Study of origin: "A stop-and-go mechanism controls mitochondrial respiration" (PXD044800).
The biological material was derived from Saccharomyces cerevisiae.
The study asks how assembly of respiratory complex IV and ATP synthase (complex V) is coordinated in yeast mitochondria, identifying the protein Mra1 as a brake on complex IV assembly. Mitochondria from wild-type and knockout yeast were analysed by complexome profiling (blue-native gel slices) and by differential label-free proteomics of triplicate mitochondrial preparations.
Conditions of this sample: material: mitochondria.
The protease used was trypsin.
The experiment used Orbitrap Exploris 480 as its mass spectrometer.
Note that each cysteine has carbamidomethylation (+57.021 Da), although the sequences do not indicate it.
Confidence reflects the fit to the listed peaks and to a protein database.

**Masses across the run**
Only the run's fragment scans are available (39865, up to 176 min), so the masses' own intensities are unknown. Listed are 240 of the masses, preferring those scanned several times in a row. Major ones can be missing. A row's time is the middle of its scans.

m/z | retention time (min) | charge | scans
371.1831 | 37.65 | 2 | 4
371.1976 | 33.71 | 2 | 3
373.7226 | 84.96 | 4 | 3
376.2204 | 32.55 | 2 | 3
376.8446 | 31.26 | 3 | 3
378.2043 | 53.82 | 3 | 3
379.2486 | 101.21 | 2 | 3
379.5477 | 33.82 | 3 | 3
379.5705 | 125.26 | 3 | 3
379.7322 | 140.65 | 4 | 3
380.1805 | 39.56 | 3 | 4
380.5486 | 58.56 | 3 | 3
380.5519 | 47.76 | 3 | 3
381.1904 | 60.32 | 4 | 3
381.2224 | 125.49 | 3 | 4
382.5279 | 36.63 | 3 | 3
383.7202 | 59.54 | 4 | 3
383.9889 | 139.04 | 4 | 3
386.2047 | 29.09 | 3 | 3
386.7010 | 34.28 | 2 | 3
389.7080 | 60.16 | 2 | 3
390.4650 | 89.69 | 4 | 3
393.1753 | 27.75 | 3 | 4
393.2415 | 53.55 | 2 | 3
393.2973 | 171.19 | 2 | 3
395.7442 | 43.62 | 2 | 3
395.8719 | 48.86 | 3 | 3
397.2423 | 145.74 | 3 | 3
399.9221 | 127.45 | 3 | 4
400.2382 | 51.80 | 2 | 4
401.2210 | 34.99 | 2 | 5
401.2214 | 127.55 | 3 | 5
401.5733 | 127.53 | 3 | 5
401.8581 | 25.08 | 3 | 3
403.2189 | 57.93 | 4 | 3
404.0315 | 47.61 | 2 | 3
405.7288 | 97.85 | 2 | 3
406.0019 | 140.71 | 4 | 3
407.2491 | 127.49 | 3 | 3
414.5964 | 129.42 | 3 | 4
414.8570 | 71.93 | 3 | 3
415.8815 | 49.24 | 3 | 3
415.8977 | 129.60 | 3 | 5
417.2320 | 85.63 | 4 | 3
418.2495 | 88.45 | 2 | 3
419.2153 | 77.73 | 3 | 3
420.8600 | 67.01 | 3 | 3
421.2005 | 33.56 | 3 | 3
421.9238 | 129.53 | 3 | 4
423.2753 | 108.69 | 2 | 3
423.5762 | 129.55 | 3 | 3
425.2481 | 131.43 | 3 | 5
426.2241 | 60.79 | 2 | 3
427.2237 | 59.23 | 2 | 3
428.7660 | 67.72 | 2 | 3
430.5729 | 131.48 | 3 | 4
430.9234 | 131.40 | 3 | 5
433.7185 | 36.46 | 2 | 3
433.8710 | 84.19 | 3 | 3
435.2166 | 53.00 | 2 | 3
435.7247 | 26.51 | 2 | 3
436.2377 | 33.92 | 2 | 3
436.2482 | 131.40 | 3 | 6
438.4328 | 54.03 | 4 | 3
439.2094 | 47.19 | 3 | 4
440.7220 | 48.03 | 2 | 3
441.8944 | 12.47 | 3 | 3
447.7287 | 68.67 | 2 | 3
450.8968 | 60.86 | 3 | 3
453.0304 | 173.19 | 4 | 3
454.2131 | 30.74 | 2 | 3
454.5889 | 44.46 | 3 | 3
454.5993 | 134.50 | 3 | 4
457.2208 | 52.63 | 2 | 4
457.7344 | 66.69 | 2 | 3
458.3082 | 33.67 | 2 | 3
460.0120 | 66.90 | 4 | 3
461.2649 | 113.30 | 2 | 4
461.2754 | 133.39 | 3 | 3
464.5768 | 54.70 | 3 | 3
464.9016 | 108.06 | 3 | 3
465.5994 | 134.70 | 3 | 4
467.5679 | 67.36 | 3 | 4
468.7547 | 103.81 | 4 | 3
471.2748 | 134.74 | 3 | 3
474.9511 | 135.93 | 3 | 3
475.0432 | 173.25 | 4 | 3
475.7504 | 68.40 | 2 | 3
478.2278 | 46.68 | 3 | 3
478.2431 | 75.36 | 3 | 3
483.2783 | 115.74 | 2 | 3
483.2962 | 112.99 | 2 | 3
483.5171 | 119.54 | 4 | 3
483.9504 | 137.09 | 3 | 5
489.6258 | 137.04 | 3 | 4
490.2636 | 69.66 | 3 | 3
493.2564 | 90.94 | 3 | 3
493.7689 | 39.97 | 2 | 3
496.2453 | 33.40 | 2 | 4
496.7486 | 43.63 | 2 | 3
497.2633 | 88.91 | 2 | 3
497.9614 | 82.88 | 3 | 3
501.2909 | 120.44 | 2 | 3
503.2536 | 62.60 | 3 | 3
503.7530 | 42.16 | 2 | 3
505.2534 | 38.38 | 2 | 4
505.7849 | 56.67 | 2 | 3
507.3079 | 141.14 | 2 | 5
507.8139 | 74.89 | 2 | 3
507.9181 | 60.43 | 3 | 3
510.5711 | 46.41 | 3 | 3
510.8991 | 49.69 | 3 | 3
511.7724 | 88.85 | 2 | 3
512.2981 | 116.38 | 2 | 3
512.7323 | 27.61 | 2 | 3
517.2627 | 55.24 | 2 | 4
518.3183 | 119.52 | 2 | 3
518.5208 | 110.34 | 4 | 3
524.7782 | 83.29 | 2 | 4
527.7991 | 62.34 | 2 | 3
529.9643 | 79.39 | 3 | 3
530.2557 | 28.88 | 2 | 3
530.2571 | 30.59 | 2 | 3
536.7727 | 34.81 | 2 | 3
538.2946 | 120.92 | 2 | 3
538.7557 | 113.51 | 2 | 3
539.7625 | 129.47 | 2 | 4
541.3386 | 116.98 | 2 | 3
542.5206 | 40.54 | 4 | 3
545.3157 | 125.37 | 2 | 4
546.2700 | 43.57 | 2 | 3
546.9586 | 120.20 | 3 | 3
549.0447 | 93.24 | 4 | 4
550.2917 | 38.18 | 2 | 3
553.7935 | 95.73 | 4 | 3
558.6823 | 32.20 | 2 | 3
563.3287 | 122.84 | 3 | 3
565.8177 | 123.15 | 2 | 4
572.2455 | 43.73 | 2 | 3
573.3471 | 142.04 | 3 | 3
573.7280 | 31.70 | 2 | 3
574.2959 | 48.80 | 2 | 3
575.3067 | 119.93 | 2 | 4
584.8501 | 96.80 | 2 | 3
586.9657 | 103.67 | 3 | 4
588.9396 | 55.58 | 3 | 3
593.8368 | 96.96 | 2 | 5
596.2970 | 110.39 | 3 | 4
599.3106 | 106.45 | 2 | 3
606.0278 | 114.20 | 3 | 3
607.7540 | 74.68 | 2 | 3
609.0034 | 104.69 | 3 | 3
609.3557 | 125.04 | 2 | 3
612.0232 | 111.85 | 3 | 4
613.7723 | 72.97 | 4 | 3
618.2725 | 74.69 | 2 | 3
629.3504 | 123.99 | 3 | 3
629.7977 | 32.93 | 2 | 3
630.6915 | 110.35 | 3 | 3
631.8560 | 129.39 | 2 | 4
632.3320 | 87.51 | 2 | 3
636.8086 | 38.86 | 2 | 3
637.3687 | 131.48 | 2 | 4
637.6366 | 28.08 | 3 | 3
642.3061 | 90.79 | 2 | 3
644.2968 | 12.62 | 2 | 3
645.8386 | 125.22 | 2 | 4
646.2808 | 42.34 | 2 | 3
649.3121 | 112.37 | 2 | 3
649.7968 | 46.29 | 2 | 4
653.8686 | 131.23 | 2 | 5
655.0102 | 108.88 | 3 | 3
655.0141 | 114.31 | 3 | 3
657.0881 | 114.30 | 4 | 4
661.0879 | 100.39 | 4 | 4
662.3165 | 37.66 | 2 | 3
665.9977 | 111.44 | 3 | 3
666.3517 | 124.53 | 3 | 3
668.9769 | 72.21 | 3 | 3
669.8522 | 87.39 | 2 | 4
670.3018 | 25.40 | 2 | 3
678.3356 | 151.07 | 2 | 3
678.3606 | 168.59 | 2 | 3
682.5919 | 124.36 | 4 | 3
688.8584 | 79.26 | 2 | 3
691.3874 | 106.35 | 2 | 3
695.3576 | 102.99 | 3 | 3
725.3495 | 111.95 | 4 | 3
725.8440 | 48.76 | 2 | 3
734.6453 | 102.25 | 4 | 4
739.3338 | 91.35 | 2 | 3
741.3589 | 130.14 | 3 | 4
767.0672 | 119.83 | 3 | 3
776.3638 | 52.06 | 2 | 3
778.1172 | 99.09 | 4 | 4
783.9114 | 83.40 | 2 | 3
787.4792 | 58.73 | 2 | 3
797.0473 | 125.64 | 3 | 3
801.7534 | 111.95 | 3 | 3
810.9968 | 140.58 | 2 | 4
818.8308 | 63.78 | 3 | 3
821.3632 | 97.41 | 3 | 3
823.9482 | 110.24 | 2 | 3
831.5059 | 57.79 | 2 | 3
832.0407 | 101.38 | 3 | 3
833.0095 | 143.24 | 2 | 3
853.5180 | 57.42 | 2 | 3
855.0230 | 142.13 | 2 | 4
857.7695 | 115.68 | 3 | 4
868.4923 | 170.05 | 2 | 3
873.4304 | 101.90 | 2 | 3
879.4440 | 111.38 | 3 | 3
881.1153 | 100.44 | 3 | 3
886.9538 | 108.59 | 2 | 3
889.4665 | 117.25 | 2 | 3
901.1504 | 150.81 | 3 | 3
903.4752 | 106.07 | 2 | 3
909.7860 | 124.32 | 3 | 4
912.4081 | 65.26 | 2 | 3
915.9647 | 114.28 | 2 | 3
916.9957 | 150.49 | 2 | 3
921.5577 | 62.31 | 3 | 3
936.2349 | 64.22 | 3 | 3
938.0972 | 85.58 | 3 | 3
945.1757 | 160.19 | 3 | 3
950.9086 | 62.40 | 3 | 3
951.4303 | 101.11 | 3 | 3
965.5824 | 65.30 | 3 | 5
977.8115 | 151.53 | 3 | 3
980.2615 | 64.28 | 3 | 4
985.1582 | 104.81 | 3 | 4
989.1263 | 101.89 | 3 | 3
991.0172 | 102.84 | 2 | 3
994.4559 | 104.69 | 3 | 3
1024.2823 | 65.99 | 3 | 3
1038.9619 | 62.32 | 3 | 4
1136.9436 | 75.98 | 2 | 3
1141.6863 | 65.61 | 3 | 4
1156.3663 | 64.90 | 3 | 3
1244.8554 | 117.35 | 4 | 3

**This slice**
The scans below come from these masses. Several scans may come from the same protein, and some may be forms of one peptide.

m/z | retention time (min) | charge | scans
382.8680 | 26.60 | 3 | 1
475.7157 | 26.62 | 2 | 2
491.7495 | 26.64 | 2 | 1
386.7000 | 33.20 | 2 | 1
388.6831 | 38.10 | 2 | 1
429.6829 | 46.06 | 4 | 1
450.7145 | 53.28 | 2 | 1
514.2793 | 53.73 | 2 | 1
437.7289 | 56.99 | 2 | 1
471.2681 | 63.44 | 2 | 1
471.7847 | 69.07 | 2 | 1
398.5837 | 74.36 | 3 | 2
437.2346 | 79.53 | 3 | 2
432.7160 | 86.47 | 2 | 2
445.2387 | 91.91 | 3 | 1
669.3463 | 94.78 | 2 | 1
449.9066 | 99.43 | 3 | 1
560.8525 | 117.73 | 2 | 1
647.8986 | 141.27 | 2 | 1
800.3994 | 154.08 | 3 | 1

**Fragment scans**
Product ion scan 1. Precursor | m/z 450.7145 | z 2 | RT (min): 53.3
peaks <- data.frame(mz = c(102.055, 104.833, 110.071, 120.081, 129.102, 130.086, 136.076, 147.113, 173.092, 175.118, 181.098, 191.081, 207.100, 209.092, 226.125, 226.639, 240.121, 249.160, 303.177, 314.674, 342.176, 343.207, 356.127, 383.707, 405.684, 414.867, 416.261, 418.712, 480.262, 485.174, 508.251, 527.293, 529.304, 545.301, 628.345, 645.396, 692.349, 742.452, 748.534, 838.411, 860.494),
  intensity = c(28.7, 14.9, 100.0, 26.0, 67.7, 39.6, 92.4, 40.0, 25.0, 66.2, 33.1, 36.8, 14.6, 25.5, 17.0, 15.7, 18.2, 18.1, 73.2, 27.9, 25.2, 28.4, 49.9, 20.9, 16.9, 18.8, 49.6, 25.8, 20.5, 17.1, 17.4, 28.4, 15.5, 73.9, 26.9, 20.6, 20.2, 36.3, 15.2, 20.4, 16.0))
Top hit: [Gln->pyro-Glu]-QPM[Oxidation]ELQR (0.99)
Fragment matches:
545.301 → y4
303.177 → y2
175.118 → y1
356.127 → b3
416.261 → y3
191.081 → b2-H2O
181.098 → a2
102.055 → imm. E
527.293 → y4-H2O
628.345 → y5-CH4SO
209.092 → b2
485.174 → b4

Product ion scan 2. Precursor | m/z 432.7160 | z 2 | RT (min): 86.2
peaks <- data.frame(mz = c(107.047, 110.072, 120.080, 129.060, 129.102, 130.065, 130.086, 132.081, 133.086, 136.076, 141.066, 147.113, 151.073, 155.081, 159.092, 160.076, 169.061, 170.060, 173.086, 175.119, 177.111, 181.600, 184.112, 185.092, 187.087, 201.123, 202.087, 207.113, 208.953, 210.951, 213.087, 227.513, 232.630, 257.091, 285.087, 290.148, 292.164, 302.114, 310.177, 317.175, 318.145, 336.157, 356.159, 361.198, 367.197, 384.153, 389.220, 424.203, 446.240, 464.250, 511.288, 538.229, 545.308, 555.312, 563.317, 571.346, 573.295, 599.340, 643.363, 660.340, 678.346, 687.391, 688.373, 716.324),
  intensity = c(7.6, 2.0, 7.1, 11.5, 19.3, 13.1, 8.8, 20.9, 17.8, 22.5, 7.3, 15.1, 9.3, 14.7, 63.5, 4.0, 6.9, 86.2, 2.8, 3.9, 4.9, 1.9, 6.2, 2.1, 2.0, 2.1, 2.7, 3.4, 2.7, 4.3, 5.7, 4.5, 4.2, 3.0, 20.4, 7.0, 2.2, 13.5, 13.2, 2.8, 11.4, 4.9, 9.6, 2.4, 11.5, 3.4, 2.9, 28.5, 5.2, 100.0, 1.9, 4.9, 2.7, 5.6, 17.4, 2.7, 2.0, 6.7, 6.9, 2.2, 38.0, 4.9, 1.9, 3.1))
Top hit: WDVPGYK (0.99)
Fragment matches:
464.250 → y4
159.092 → imm. W
678.346 → y6
424.203 → precursor-NH3++
136.076 → imm. Y
129.102 → y1-H2O
563.317 → y5
147.113 → y1
155.081 → PG internal
302.114 → b2
310.177 → y2
367.197 → y3
318.145 → PGY internal
130.086 → y1-NH3
446.240 → y4-H2O
232.630 → y4++
292.164 → y2-H2O
660.340 → y6-H2O

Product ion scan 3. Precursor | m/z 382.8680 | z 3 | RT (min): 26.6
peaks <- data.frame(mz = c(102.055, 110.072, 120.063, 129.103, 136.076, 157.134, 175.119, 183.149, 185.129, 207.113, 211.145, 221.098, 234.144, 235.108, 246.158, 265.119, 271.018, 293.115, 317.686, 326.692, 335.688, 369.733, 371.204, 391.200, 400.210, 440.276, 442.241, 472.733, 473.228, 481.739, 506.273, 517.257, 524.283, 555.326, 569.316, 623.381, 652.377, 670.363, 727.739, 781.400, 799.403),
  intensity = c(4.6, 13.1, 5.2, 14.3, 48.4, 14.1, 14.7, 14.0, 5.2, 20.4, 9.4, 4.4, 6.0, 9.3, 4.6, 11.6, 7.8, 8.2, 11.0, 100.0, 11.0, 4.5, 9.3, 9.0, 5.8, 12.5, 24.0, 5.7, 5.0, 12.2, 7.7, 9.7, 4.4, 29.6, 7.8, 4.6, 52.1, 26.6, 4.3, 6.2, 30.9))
Top hit: LAYETEHKR (0.99)
Fragment matches:
136.076 → imm. Y
799.403 → y6
670.363 → y5
175.119 → y1
157.134 → a2
110.072 → imm. H
440.276 → y3
481.739 → y7++
335.688 → y5++
517.257 → y8++
391.200 → y6-H2O++
569.316 → y4
781.400 → y6-H2O
400.210 → y6++
472.733 → y7-H2O++
185.129 → b2
473.228 → y7-NH3++
102.055 → imm. E

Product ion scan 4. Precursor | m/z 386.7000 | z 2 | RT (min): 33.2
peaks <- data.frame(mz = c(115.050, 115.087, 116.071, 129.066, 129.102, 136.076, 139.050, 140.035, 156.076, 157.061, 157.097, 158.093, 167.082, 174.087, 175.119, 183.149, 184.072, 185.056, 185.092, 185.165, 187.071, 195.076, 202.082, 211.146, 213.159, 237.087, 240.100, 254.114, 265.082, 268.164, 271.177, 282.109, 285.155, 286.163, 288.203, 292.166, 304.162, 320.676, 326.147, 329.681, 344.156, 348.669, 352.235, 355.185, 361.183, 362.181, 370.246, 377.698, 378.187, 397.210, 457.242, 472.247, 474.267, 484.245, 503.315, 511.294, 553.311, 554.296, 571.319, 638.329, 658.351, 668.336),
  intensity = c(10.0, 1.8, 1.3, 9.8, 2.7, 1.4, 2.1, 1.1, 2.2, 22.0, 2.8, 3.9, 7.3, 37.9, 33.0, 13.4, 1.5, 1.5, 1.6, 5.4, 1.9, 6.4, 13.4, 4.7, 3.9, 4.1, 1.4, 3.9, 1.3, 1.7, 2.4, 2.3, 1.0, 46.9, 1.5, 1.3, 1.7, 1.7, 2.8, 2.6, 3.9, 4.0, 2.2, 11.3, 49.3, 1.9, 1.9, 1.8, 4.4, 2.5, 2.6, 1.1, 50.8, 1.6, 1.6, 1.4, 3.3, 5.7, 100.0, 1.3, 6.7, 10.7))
Top hit: NSPLGER (0.99)
Fragment matches:
571.319 → y5
474.267 → y4
361.183 → y3
286.163 → y5++
174.087 → a2
175.119 → y1
183.149 → PL-CO internal
202.082 → b2
167.082 → SP-H2O internal
658.351 → y6
554.296 → y5-NH3
211.146 → PL internal
378.187 → precursor-NH3++
344.156 → y3-NH3
158.093 → y1-NH3
553.311 → y5-H2O
157.097 → SP-CO internal
457.242 → y4-NH3
329.681 → y6++
397.210 → PLGE internal
282.109 → b3-NH3
187.071 → GE internal
377.698 → precursor-H2O++
268.164 → PLG internal
320.676 → y6-H2O++
304.162 → y2
185.092 → SP internal
184.072 → b2-H2O
185.056 → b2-NH3

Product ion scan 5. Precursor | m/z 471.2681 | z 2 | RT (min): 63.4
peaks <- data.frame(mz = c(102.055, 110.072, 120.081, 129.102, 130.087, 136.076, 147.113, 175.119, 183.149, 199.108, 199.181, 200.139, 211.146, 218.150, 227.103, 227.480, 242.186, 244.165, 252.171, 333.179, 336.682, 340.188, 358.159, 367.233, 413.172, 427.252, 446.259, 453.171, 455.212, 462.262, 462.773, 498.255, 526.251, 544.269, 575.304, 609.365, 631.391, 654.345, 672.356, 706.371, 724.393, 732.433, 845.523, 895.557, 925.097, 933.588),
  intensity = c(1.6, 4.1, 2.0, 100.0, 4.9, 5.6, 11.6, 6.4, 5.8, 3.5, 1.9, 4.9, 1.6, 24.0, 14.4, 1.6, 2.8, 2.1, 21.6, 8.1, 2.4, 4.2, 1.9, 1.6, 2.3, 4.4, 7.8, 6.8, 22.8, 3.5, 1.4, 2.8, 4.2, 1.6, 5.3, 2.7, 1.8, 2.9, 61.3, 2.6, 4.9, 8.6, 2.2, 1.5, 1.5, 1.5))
Top hit: [Formyl]-IKPEIDAK (0.90)
Fragment matches:
129.102 → y1-H2O
672.356 → y6
218.150 → y2
455.212 → PEID internal
252.171 → b2-H2O
227.103 → PE internal
147.113 → y1
333.179 → y3
446.259 → y4
575.304 → y5
130.087 → y1-NH3
200.139 → y2-H2O
724.393 → b6
526.251 → PEIDA internal
340.188 → PEI internal
199.108 → PE-CO internal
462.262 → precursor-H2O++
654.345 → y6-H2O
242.186 → a2
609.365 → b5
706.371 → b6-H2O
336.682 → y6++
358.159 → EID internal
367.233 → b3
102.055 → imm. E

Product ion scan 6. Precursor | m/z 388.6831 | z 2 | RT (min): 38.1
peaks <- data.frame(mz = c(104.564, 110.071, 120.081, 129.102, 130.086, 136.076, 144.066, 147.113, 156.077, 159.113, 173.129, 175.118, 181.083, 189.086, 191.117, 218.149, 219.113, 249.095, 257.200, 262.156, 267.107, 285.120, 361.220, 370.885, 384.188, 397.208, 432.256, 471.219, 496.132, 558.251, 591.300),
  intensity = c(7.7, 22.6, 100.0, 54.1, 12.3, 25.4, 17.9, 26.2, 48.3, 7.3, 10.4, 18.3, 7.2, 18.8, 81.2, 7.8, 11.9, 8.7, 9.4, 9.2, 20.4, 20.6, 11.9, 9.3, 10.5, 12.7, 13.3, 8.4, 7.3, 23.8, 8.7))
Top hit: no confident match

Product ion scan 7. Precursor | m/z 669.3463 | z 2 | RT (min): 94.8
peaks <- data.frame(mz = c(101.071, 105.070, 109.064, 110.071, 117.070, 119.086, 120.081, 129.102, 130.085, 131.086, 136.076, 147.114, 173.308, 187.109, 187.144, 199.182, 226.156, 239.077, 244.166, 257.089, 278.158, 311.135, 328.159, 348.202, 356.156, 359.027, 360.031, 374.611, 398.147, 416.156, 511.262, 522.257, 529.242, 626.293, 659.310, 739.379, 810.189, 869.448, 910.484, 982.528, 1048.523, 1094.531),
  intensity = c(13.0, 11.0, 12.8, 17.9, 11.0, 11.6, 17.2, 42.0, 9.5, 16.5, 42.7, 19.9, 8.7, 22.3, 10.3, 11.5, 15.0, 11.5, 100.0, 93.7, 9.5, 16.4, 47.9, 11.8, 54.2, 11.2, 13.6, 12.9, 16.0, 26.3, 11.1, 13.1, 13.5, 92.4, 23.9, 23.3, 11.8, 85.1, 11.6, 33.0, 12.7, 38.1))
Top hit: [Formyl]-GGNVLPIHYDPK (0.80)
Fragment matches:
244.166 → y2
257.089 → b3
626.293 → PIHYD internal
869.448 → y7
356.156 → b4
328.159 → a4
136.076 → imm. Y
129.102 → y1-H2O
1094.531 → b10
982.528 → y8
416.156 → HYD internal
659.310 → y5
147.114 → y1
110.071 → imm. H
226.156 → y2-H2O
529.242 → IHYD internal
522.257 → y4
348.202 → PIH internal
239.077 → b3-H2O
130.085 → y1-NH3

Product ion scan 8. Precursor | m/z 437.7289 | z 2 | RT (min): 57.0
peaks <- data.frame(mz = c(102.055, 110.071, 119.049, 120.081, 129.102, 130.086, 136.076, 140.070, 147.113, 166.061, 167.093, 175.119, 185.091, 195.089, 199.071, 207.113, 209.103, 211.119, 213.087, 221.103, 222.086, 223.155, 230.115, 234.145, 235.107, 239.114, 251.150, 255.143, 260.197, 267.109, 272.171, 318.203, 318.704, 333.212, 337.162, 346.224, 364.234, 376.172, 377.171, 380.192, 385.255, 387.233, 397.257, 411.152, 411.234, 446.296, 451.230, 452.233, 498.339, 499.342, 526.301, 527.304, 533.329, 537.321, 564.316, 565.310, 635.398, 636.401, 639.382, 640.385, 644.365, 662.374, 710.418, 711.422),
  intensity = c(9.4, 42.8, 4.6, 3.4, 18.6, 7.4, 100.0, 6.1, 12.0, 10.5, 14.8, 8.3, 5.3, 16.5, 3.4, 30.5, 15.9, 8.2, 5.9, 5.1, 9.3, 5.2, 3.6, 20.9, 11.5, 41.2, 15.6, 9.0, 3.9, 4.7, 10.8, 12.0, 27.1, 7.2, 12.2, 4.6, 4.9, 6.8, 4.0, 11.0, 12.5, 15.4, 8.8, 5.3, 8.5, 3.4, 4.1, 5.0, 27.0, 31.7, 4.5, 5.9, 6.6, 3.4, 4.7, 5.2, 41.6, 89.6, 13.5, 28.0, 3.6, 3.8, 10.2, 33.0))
Top hit: [Glu->pyro-Glu]-ETESLVSK (0.35)
Fragment matches:
234.145 → y2
129.102 → y1-H2O
147.113 → y1
102.055 → imm. E
130.086 → y1-NH3
333.212 → y3
533.329 → y5
213.087 → b2
185.091 → a2
411.152 → b4-H2O
662.374 → y6
644.365 → y6-H2O
446.296 → y4

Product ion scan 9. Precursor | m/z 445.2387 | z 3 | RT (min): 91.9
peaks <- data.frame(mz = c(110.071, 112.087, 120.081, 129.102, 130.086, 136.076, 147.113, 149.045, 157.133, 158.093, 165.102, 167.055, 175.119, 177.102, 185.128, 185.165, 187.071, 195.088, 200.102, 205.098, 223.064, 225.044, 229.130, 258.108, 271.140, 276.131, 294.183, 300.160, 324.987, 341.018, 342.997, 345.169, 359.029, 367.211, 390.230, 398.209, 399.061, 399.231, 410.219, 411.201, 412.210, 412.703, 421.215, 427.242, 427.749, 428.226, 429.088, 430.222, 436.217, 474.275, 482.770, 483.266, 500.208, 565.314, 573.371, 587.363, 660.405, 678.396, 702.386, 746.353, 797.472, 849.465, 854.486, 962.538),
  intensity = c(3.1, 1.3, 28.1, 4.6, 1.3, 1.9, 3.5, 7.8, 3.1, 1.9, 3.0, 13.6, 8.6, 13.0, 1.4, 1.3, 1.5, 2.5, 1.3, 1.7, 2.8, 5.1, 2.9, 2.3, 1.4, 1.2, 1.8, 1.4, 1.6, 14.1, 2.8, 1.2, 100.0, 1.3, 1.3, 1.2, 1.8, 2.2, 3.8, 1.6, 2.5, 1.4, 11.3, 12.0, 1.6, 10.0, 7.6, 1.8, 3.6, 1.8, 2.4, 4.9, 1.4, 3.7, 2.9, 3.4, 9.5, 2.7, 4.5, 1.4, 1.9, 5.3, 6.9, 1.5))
Top hit: GFFQGHSATLLR (0.99)
Fragment matches:
120.081 → imm. F
177.102 → a2
660.405 → y6
175.119 → y1
854.486 → y8
483.266 → y9-NH3++
565.314 → y10++
110.071 → imm. H
573.371 → y5
482.770 → y9-H2O++
399.231 → y7++
797.472 → y7
158.093 → y1-NH3
205.098 → b2
427.749 → y8++
390.230 → y7-H2O++
112.087 → imm. R-NH3

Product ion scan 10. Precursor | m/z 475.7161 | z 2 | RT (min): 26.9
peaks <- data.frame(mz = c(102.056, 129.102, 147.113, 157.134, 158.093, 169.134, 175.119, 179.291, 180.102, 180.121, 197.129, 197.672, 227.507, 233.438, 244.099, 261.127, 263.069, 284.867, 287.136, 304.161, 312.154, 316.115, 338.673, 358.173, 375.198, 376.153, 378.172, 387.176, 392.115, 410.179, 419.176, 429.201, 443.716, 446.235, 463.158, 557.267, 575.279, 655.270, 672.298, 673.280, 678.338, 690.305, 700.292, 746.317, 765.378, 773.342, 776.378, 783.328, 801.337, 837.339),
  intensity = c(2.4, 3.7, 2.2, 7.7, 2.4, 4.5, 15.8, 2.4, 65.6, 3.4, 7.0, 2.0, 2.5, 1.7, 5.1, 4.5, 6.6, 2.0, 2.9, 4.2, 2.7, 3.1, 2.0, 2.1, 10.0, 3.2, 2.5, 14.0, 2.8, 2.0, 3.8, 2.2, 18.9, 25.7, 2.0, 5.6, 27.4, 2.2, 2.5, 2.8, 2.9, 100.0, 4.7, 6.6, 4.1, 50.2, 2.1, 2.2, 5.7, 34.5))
Top hit: IM[Oxidation]DEAAER (0.99)
Fragment matches:
690.305 → y6
773.342 → y7-CH4SO
837.339 → y7
575.279 → y5
446.235 → y4
443.716 → precursor-CH4SO++
175.119 → y1
387.176 → y7-CH4SO++
375.198 → y3
197.129 → b2-CH4SO
263.069 → M[Oxidation]D internal
557.267 → y5-H2O
261.127 → b2
304.161 → y2
419.176 → y7++
376.153 → b3
316.115 → DEA internal
287.136 → y2-NH3
392.115 → M[Oxidation]DE internal
673.280 → y6-NH3
312.154 → b3-CH4SO
672.298 → y6-H2O
102.056 → imm. E
158.093 → y1-NH3
358.173 → y3-NH3

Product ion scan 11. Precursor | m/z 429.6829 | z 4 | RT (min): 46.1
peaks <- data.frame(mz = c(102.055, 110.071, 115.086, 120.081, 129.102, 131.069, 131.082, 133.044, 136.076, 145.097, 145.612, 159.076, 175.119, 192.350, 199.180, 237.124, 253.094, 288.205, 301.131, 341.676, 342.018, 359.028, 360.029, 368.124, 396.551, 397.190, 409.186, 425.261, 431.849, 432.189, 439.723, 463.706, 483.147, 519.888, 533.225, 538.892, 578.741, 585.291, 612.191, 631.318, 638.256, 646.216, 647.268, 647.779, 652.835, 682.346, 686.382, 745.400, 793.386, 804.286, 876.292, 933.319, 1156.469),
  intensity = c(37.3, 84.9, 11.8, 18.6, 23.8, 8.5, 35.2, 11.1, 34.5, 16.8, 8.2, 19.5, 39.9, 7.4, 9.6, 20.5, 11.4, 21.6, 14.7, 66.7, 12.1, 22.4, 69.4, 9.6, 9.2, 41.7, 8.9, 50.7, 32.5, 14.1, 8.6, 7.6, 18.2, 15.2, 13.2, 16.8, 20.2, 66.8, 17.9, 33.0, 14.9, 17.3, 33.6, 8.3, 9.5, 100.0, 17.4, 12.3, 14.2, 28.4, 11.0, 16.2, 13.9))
Top hit: TGTYHDDDEPCHLR (0.99)
Fragment matches:
682.346 → y5
110.071 → imm. H
585.291 → y4
341.676 → y5++
425.261 → y3
397.190 → y6-H2O++
175.119 → y1
102.055 → imm. E
131.082 → a2
136.076 → imm. Y
647.268 → y10++
431.849 → y10+++
288.205 → y2
578.741 → y9++
159.076 → b2
483.147 → HDDD internal
538.892 → y13+++
519.888 → y12+++
638.256 → y10-H2O++
301.131 → YH internal
793.386 → y6-H2O
1156.469 → y9
253.094 → HD internal
133.044 → imm. C(cam)
463.706 → y7++

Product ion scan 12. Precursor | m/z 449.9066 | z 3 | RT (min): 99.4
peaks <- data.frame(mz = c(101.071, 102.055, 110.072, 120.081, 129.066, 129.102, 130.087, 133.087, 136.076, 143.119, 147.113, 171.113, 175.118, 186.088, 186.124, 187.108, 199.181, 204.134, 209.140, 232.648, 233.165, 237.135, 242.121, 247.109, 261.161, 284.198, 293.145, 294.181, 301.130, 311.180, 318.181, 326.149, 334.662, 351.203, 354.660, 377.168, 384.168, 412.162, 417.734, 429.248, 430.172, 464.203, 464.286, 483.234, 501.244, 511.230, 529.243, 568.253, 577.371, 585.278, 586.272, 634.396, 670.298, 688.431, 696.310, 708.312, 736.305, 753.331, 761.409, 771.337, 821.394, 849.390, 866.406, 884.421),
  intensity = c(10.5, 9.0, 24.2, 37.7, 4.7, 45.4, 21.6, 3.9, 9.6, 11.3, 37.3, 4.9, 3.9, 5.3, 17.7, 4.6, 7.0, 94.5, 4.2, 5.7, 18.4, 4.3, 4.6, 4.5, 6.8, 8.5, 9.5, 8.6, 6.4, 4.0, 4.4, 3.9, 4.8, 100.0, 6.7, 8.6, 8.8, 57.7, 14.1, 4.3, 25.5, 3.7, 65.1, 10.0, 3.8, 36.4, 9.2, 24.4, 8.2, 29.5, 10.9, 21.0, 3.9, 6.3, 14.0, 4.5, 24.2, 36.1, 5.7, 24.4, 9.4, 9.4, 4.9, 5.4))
Top hit: EYHVGQGLLFGK (0.99)
Fragment matches:
351.203 → y3
204.134 → y2
464.286 → y4
412.162 → b3-H2O
129.102 → y1-H2O
120.081 → imm. F
147.113 → y1
511.230 → b4-H2O
753.331 → b7-H2O
430.172 → b3
771.337 → b7
568.253 → b5-H2O
110.072 → imm. H
130.087 → y1-NH3
634.396 → y6
233.165 → LF-CO internal
186.124 → y2-H2O
696.310 → b6-H2O
143.119 → GL-CO internal
101.071 → imm. Q
136.076 → imm. Y
529.243 → b4
102.055 → a1
377.168 → b7-H2O++
284.198 → GLL internal
577.371 → y5
261.161 → LF internal
301.130 → YH internal
232.648 → y4++
884.421 → b8
186.088 → GQ internal
866.406 → b8-H2O
171.113 → GL internal
187.108 → y2-NH3
318.181 → LFG internal
237.135 → HV internal
209.140 → HV-CO internal
501.244 → a4

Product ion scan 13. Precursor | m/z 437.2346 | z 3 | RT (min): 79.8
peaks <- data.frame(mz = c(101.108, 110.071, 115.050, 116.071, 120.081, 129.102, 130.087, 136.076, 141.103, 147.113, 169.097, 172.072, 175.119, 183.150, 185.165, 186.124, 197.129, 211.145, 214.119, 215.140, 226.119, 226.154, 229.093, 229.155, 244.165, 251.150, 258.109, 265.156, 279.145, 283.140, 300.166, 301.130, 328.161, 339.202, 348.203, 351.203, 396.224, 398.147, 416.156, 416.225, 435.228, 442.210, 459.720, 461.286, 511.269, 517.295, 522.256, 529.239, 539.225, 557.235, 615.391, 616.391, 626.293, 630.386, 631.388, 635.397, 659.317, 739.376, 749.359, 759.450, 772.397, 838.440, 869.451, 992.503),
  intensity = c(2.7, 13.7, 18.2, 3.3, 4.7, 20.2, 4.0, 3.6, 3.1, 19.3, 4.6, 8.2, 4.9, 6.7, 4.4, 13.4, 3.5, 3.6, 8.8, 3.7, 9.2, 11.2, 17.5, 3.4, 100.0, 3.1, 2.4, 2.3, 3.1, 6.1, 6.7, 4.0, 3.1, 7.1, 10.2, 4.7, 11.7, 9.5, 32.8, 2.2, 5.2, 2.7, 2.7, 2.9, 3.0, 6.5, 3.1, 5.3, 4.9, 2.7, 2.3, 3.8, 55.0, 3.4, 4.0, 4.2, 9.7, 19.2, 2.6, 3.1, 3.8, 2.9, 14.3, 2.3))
Top hit: GGNVLPIHYDPK (0.99)
Fragment matches:
244.165 → y2
626.293 → PIHYD internal
416.156 → HYD internal
129.102 → y1-H2O
147.113 → y1
115.050 → b2
229.093 → b3
869.451 → y7
110.071 → imm. H
226.154 → y2-H2O
348.203 → PIH internal
659.317 → y5
300.166 → a4
529.239 → IHYD internal
435.228 → y7++
130.087 → y1-NH3
772.397 → y6
136.076 → imm. Y
328.161 → b4
522.256 → y4
511.269 → PIHY internal
461.286 → LPIH internal
101.108 → imm. K

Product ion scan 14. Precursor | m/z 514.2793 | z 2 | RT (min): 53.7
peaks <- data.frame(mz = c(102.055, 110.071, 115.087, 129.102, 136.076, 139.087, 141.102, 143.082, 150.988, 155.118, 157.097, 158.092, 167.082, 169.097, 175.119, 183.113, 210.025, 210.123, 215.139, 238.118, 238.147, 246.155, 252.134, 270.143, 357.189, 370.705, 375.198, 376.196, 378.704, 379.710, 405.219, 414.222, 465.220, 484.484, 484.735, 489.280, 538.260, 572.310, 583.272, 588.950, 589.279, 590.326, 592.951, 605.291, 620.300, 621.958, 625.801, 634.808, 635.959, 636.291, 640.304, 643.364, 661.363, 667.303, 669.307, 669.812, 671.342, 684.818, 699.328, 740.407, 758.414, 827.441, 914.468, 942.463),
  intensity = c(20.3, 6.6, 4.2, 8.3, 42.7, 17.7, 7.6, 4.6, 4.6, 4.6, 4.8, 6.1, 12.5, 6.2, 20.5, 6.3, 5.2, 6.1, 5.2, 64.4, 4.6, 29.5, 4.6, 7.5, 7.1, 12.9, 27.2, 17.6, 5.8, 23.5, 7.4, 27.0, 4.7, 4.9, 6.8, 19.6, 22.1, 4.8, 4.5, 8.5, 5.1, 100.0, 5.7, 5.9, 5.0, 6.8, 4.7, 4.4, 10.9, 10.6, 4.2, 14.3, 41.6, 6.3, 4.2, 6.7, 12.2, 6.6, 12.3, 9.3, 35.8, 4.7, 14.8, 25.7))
Top hit: LSS[Dehydrated]PATLNSR (0.85) or LS[Dehydrated]SPATLNSR (0.05)
The fragments leave the site open.
Fragment matches (best match):
590.326 → y5
238.118 → S[Dehydrated]PA internal
661.363 → y6
758.414 → y7
414.222 → y8++
379.710 → y7++
175.119 → y1
489.280 → y4
139.087 → S[Dehydrated]P-CO internal
376.196 → y3
914.468 → y9
370.705 → y7-H2O++
167.082 → S[Dehydrated]P internal
740.407 → y7-H2O
141.102 → PA-CO internal
270.143 → b3
405.219 → y8-H2O++
183.113 → b2-H2O
169.097 → PA internal
158.092 → y1-NH3
215.139 → TL internal
572.310 → y5-H2O
827.441 → y8
252.134 → b3-H2O

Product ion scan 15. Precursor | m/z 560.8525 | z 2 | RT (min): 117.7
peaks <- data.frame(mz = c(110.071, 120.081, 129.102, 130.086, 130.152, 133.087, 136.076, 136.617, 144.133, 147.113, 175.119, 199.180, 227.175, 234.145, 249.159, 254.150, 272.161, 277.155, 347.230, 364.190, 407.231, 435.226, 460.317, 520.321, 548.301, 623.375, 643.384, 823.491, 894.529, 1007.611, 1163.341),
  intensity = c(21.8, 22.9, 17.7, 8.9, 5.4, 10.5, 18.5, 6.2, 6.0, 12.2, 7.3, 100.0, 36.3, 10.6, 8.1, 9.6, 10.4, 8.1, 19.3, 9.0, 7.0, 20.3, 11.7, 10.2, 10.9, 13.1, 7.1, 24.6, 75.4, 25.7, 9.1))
Top hit: ILASLYILSK (0.99)
Fragment matches:
199.180 → a2
894.529 → y8
227.175 → b2
1007.611 → y9
823.491 → y7
435.226 → ASLY internal
347.230 → y3
136.076 → imm. Y
129.102 → y1-H2O
623.375 → y5
147.113 → y1
460.317 → y4
234.145 → y2
272.161 → LAS internal
254.150 → LAS-H2O internal
130.086 → y1-NH3
249.159 → LY-CO internal
277.155 → LY internal
643.384 → b6-H2O

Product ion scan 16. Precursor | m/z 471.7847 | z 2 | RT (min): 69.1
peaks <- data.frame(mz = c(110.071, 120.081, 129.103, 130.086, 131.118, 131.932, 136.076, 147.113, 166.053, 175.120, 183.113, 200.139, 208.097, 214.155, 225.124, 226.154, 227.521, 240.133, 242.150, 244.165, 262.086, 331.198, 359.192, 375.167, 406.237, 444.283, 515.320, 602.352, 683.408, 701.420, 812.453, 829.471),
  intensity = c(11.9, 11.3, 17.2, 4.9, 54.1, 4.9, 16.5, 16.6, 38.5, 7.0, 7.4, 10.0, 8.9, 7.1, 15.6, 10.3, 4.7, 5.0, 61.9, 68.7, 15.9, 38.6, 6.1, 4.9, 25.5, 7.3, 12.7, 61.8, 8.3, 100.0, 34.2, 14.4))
Top hit: LQVSALSPK (0.99)
Fragment matches:
701.420 → y7
244.165 → y2
242.150 → b2
602.352 → y6
331.198 → y3
812.453 → y8-NH3
406.237 → y8-H2O++
129.103 → y1-H2O
147.113 → y1
225.124 → b2-NH3
515.320 → y5
226.154 → y2-H2O
683.408 → y7-H2O
444.283 → y4
214.155 → a2
359.192 → SALS internal
130.086 → y1-NH3

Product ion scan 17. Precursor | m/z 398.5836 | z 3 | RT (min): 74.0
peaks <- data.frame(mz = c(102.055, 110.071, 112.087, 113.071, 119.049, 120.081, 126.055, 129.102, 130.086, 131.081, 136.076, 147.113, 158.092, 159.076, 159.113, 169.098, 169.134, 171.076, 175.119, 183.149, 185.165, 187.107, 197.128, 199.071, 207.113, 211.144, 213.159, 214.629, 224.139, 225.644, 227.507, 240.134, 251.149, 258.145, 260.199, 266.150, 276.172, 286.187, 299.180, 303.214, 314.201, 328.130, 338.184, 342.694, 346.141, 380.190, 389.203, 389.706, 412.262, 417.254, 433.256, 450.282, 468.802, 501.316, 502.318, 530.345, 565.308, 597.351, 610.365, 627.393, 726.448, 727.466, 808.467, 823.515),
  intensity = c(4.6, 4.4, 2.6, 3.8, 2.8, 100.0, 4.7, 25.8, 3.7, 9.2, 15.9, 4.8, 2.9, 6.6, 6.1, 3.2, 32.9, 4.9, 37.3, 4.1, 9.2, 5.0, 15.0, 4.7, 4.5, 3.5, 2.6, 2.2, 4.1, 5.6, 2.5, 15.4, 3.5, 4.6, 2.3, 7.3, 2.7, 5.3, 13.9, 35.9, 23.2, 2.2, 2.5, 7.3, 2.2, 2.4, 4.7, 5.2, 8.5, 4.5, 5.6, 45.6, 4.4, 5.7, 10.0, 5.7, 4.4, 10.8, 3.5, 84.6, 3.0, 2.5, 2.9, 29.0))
Top hit: ASVIPVPLNKR (0.99)
Fragment matches:
627.393 → y5
175.119 → y1
303.214 → y2
169.134 → PV-CO internal
823.515 → y7
314.201 → y5++
240.134 → b3-H2O
197.128 → PV internal
131.081 → a2
185.165 → VI-CO internal
412.262 → y7++
159.076 → b2
159.113 → SV-CO internal
501.316 → b10-H2O++
530.345 → y4
286.187 → y2-NH3
187.107 → SV internal
258.145 → b3
417.254 → y3
468.802 → y8++
183.149 → IP-CO internal
610.365 → y5-NH3
211.144 → IP internal
169.098 → SV-H2O internal
158.092 → y1-NH3
112.087 → imm. R-NH3
213.159 → VI internal

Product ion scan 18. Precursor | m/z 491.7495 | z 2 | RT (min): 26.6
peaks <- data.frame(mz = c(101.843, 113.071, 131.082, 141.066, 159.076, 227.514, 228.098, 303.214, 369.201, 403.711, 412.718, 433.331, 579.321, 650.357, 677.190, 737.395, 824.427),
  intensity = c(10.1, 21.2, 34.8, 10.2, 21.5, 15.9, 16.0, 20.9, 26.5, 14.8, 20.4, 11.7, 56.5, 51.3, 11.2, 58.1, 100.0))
Top hit: GTSSAFEKR (0.99)
Fragment matches:
824.427 → y7
737.395 → y6
579.321 → y4
650.357 → y5
131.082 → a2
369.201 → y6++
159.076 → b2
303.214 → y2
412.718 → y7++
228.098 → b3-H2O
403.711 → y7-H2O++
141.066 → b2-H2O

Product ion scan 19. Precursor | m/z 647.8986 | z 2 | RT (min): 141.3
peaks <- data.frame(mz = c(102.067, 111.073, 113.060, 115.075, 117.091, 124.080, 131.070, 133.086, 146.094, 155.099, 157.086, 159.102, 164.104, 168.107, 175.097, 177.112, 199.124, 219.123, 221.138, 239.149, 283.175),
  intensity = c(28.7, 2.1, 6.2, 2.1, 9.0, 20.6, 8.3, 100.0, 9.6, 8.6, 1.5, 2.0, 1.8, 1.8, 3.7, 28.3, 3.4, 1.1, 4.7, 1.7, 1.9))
Top hit: no peptide assigned

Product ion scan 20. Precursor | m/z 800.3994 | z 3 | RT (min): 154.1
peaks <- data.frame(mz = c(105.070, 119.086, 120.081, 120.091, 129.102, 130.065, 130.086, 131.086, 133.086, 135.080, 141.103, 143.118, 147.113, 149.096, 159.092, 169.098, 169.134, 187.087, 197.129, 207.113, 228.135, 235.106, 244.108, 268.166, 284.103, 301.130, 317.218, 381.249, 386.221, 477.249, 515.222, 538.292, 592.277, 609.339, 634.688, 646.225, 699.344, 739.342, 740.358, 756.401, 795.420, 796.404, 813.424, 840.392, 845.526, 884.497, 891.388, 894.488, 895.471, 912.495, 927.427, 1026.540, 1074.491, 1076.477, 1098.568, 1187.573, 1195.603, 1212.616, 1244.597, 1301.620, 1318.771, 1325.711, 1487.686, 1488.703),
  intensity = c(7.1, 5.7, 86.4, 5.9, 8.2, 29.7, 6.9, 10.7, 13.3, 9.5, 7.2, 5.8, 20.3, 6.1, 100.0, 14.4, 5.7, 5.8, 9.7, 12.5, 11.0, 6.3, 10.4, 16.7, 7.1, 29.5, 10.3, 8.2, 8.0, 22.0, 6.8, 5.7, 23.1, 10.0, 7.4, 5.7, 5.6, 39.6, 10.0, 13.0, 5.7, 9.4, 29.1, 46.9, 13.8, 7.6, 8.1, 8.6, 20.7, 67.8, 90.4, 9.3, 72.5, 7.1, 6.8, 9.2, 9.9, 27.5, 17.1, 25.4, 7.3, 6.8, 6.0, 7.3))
Top hit: APVLGGNFGVWGGLFSTFDCAVK (0.99)
Fragment matches:
159.092 → imm. W
927.427 → y8
120.081 → imm. F
1074.491 → y9
912.495 → b10
840.392 → y7
739.342 → y6
301.130 → WGG internal
813.424 → b9
1212.616 → b13
1301.620 → y12
592.277 → y5
477.249 → y4
895.471 → b10-NH3
147.113 → y1
1244.597 → y11
268.166 → b3
169.098 → b2
756.401 → b8
207.113 → FS-CO internal
228.135 → LGG internal
244.108 → WG internal
317.218 → y3
609.339 → b7
1195.603 → b13-NH3
197.129 → PV internal
796.404 → b9-NH3
1187.573 → y10
894.488 → b10-H2O
129.102 → y1-H2O
381.249 → b4
884.497 → a10
141.103 → a2
130.086 → y1-NH3
1325.711 → b14
1098.568 → b11
235.106 → FS internal
1487.686 → y13
795.420 → b9-H2O
169.134 → PV-CO internal

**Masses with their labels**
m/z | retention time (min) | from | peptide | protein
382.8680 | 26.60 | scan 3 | LAYETEHKR | LEU5
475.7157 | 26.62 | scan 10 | IM[Oxidation]DEAAER | YBR255C-A
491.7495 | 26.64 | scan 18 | GTSSAFEKR | RSM7
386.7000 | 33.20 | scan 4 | NSPLGER | TIM17
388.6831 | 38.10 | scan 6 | not assigned | -
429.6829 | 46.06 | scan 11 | TGTYHDDDEPCHLR | CIR2
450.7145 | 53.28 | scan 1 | [Gln->pyro-Glu]-QPM[Oxidation]ELQR | MRX3
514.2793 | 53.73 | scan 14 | LSS[Dehydrated]PATLNSR (site uncertain) | Trypsin (P00761) of Sus scrofa, a contaminant
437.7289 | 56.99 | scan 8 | [Glu->pyro-Glu]-ETESLVSK (only a guess) | ATP7, if the peptide is right
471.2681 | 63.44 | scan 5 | [Formyl]-IKPEIDAK | ATP7
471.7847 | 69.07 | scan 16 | LQVSALSPK | LEU5
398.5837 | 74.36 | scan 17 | ASVIPVPLNKR | RSM7
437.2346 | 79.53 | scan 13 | GGNVLPIHYDPK | YBR255C-A
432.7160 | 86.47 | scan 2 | WDVPGYK | ATP7
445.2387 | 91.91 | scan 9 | GFFQGHSATLLR | LEU5
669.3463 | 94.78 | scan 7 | [Formyl]-GGNVLPIHYDPK (uncertain) | YBR255C-A, if the peptide is right
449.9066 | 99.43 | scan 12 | EYHVGQGLLFGK | MRX3
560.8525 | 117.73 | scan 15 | ILASLYILSK | TUF1
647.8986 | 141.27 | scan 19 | not assigned | -
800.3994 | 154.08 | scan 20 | APVLGGNFGVWGGLFSTFDCAVK | TIM17

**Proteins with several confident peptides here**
- Scans 1 and 12: 2 peptides of MIOREX complex component 3 (MRX3, P38172). These scans cover residues 60-66 and 103-114 of its 270 residues.
- Scans 2 and 5: 2 peptides of ATP synthase subunit d, mitochondrial (ATP7, P30902). These scans cover residues 142-149 and 159-165 of its 174 residues. Scan 8 may belong here too.
- Scans 3, 9 and 16: 3 peptides of Mitochondrial carrier protein LEU5 (LEU5, P38702). These scans cover residues 93-104, 160-168 and 292-300 of its 357 residues.
- Scans 4 and 20: 2 peptides of Mitochondrial import inner membrane translocase subunit TIM17 (TIM17, P39515). These scans cover residues 40-46 and 58-80 of its 158 residues.
- Scans 10 and 13: 2 peptides of Uncharacterized protein YBR255C-A (YBR255C-A, Q3E776). These scans cover residues 2-13 and 97-104 of its 120 residues. Scan 7 may belong here too.
- Scans 17 and 18: 2 peptides of Small ribosomal subunit protein uS7m (RSM7, P47150). These scans cover residues 176-186 and 222-230 of its 247 residues.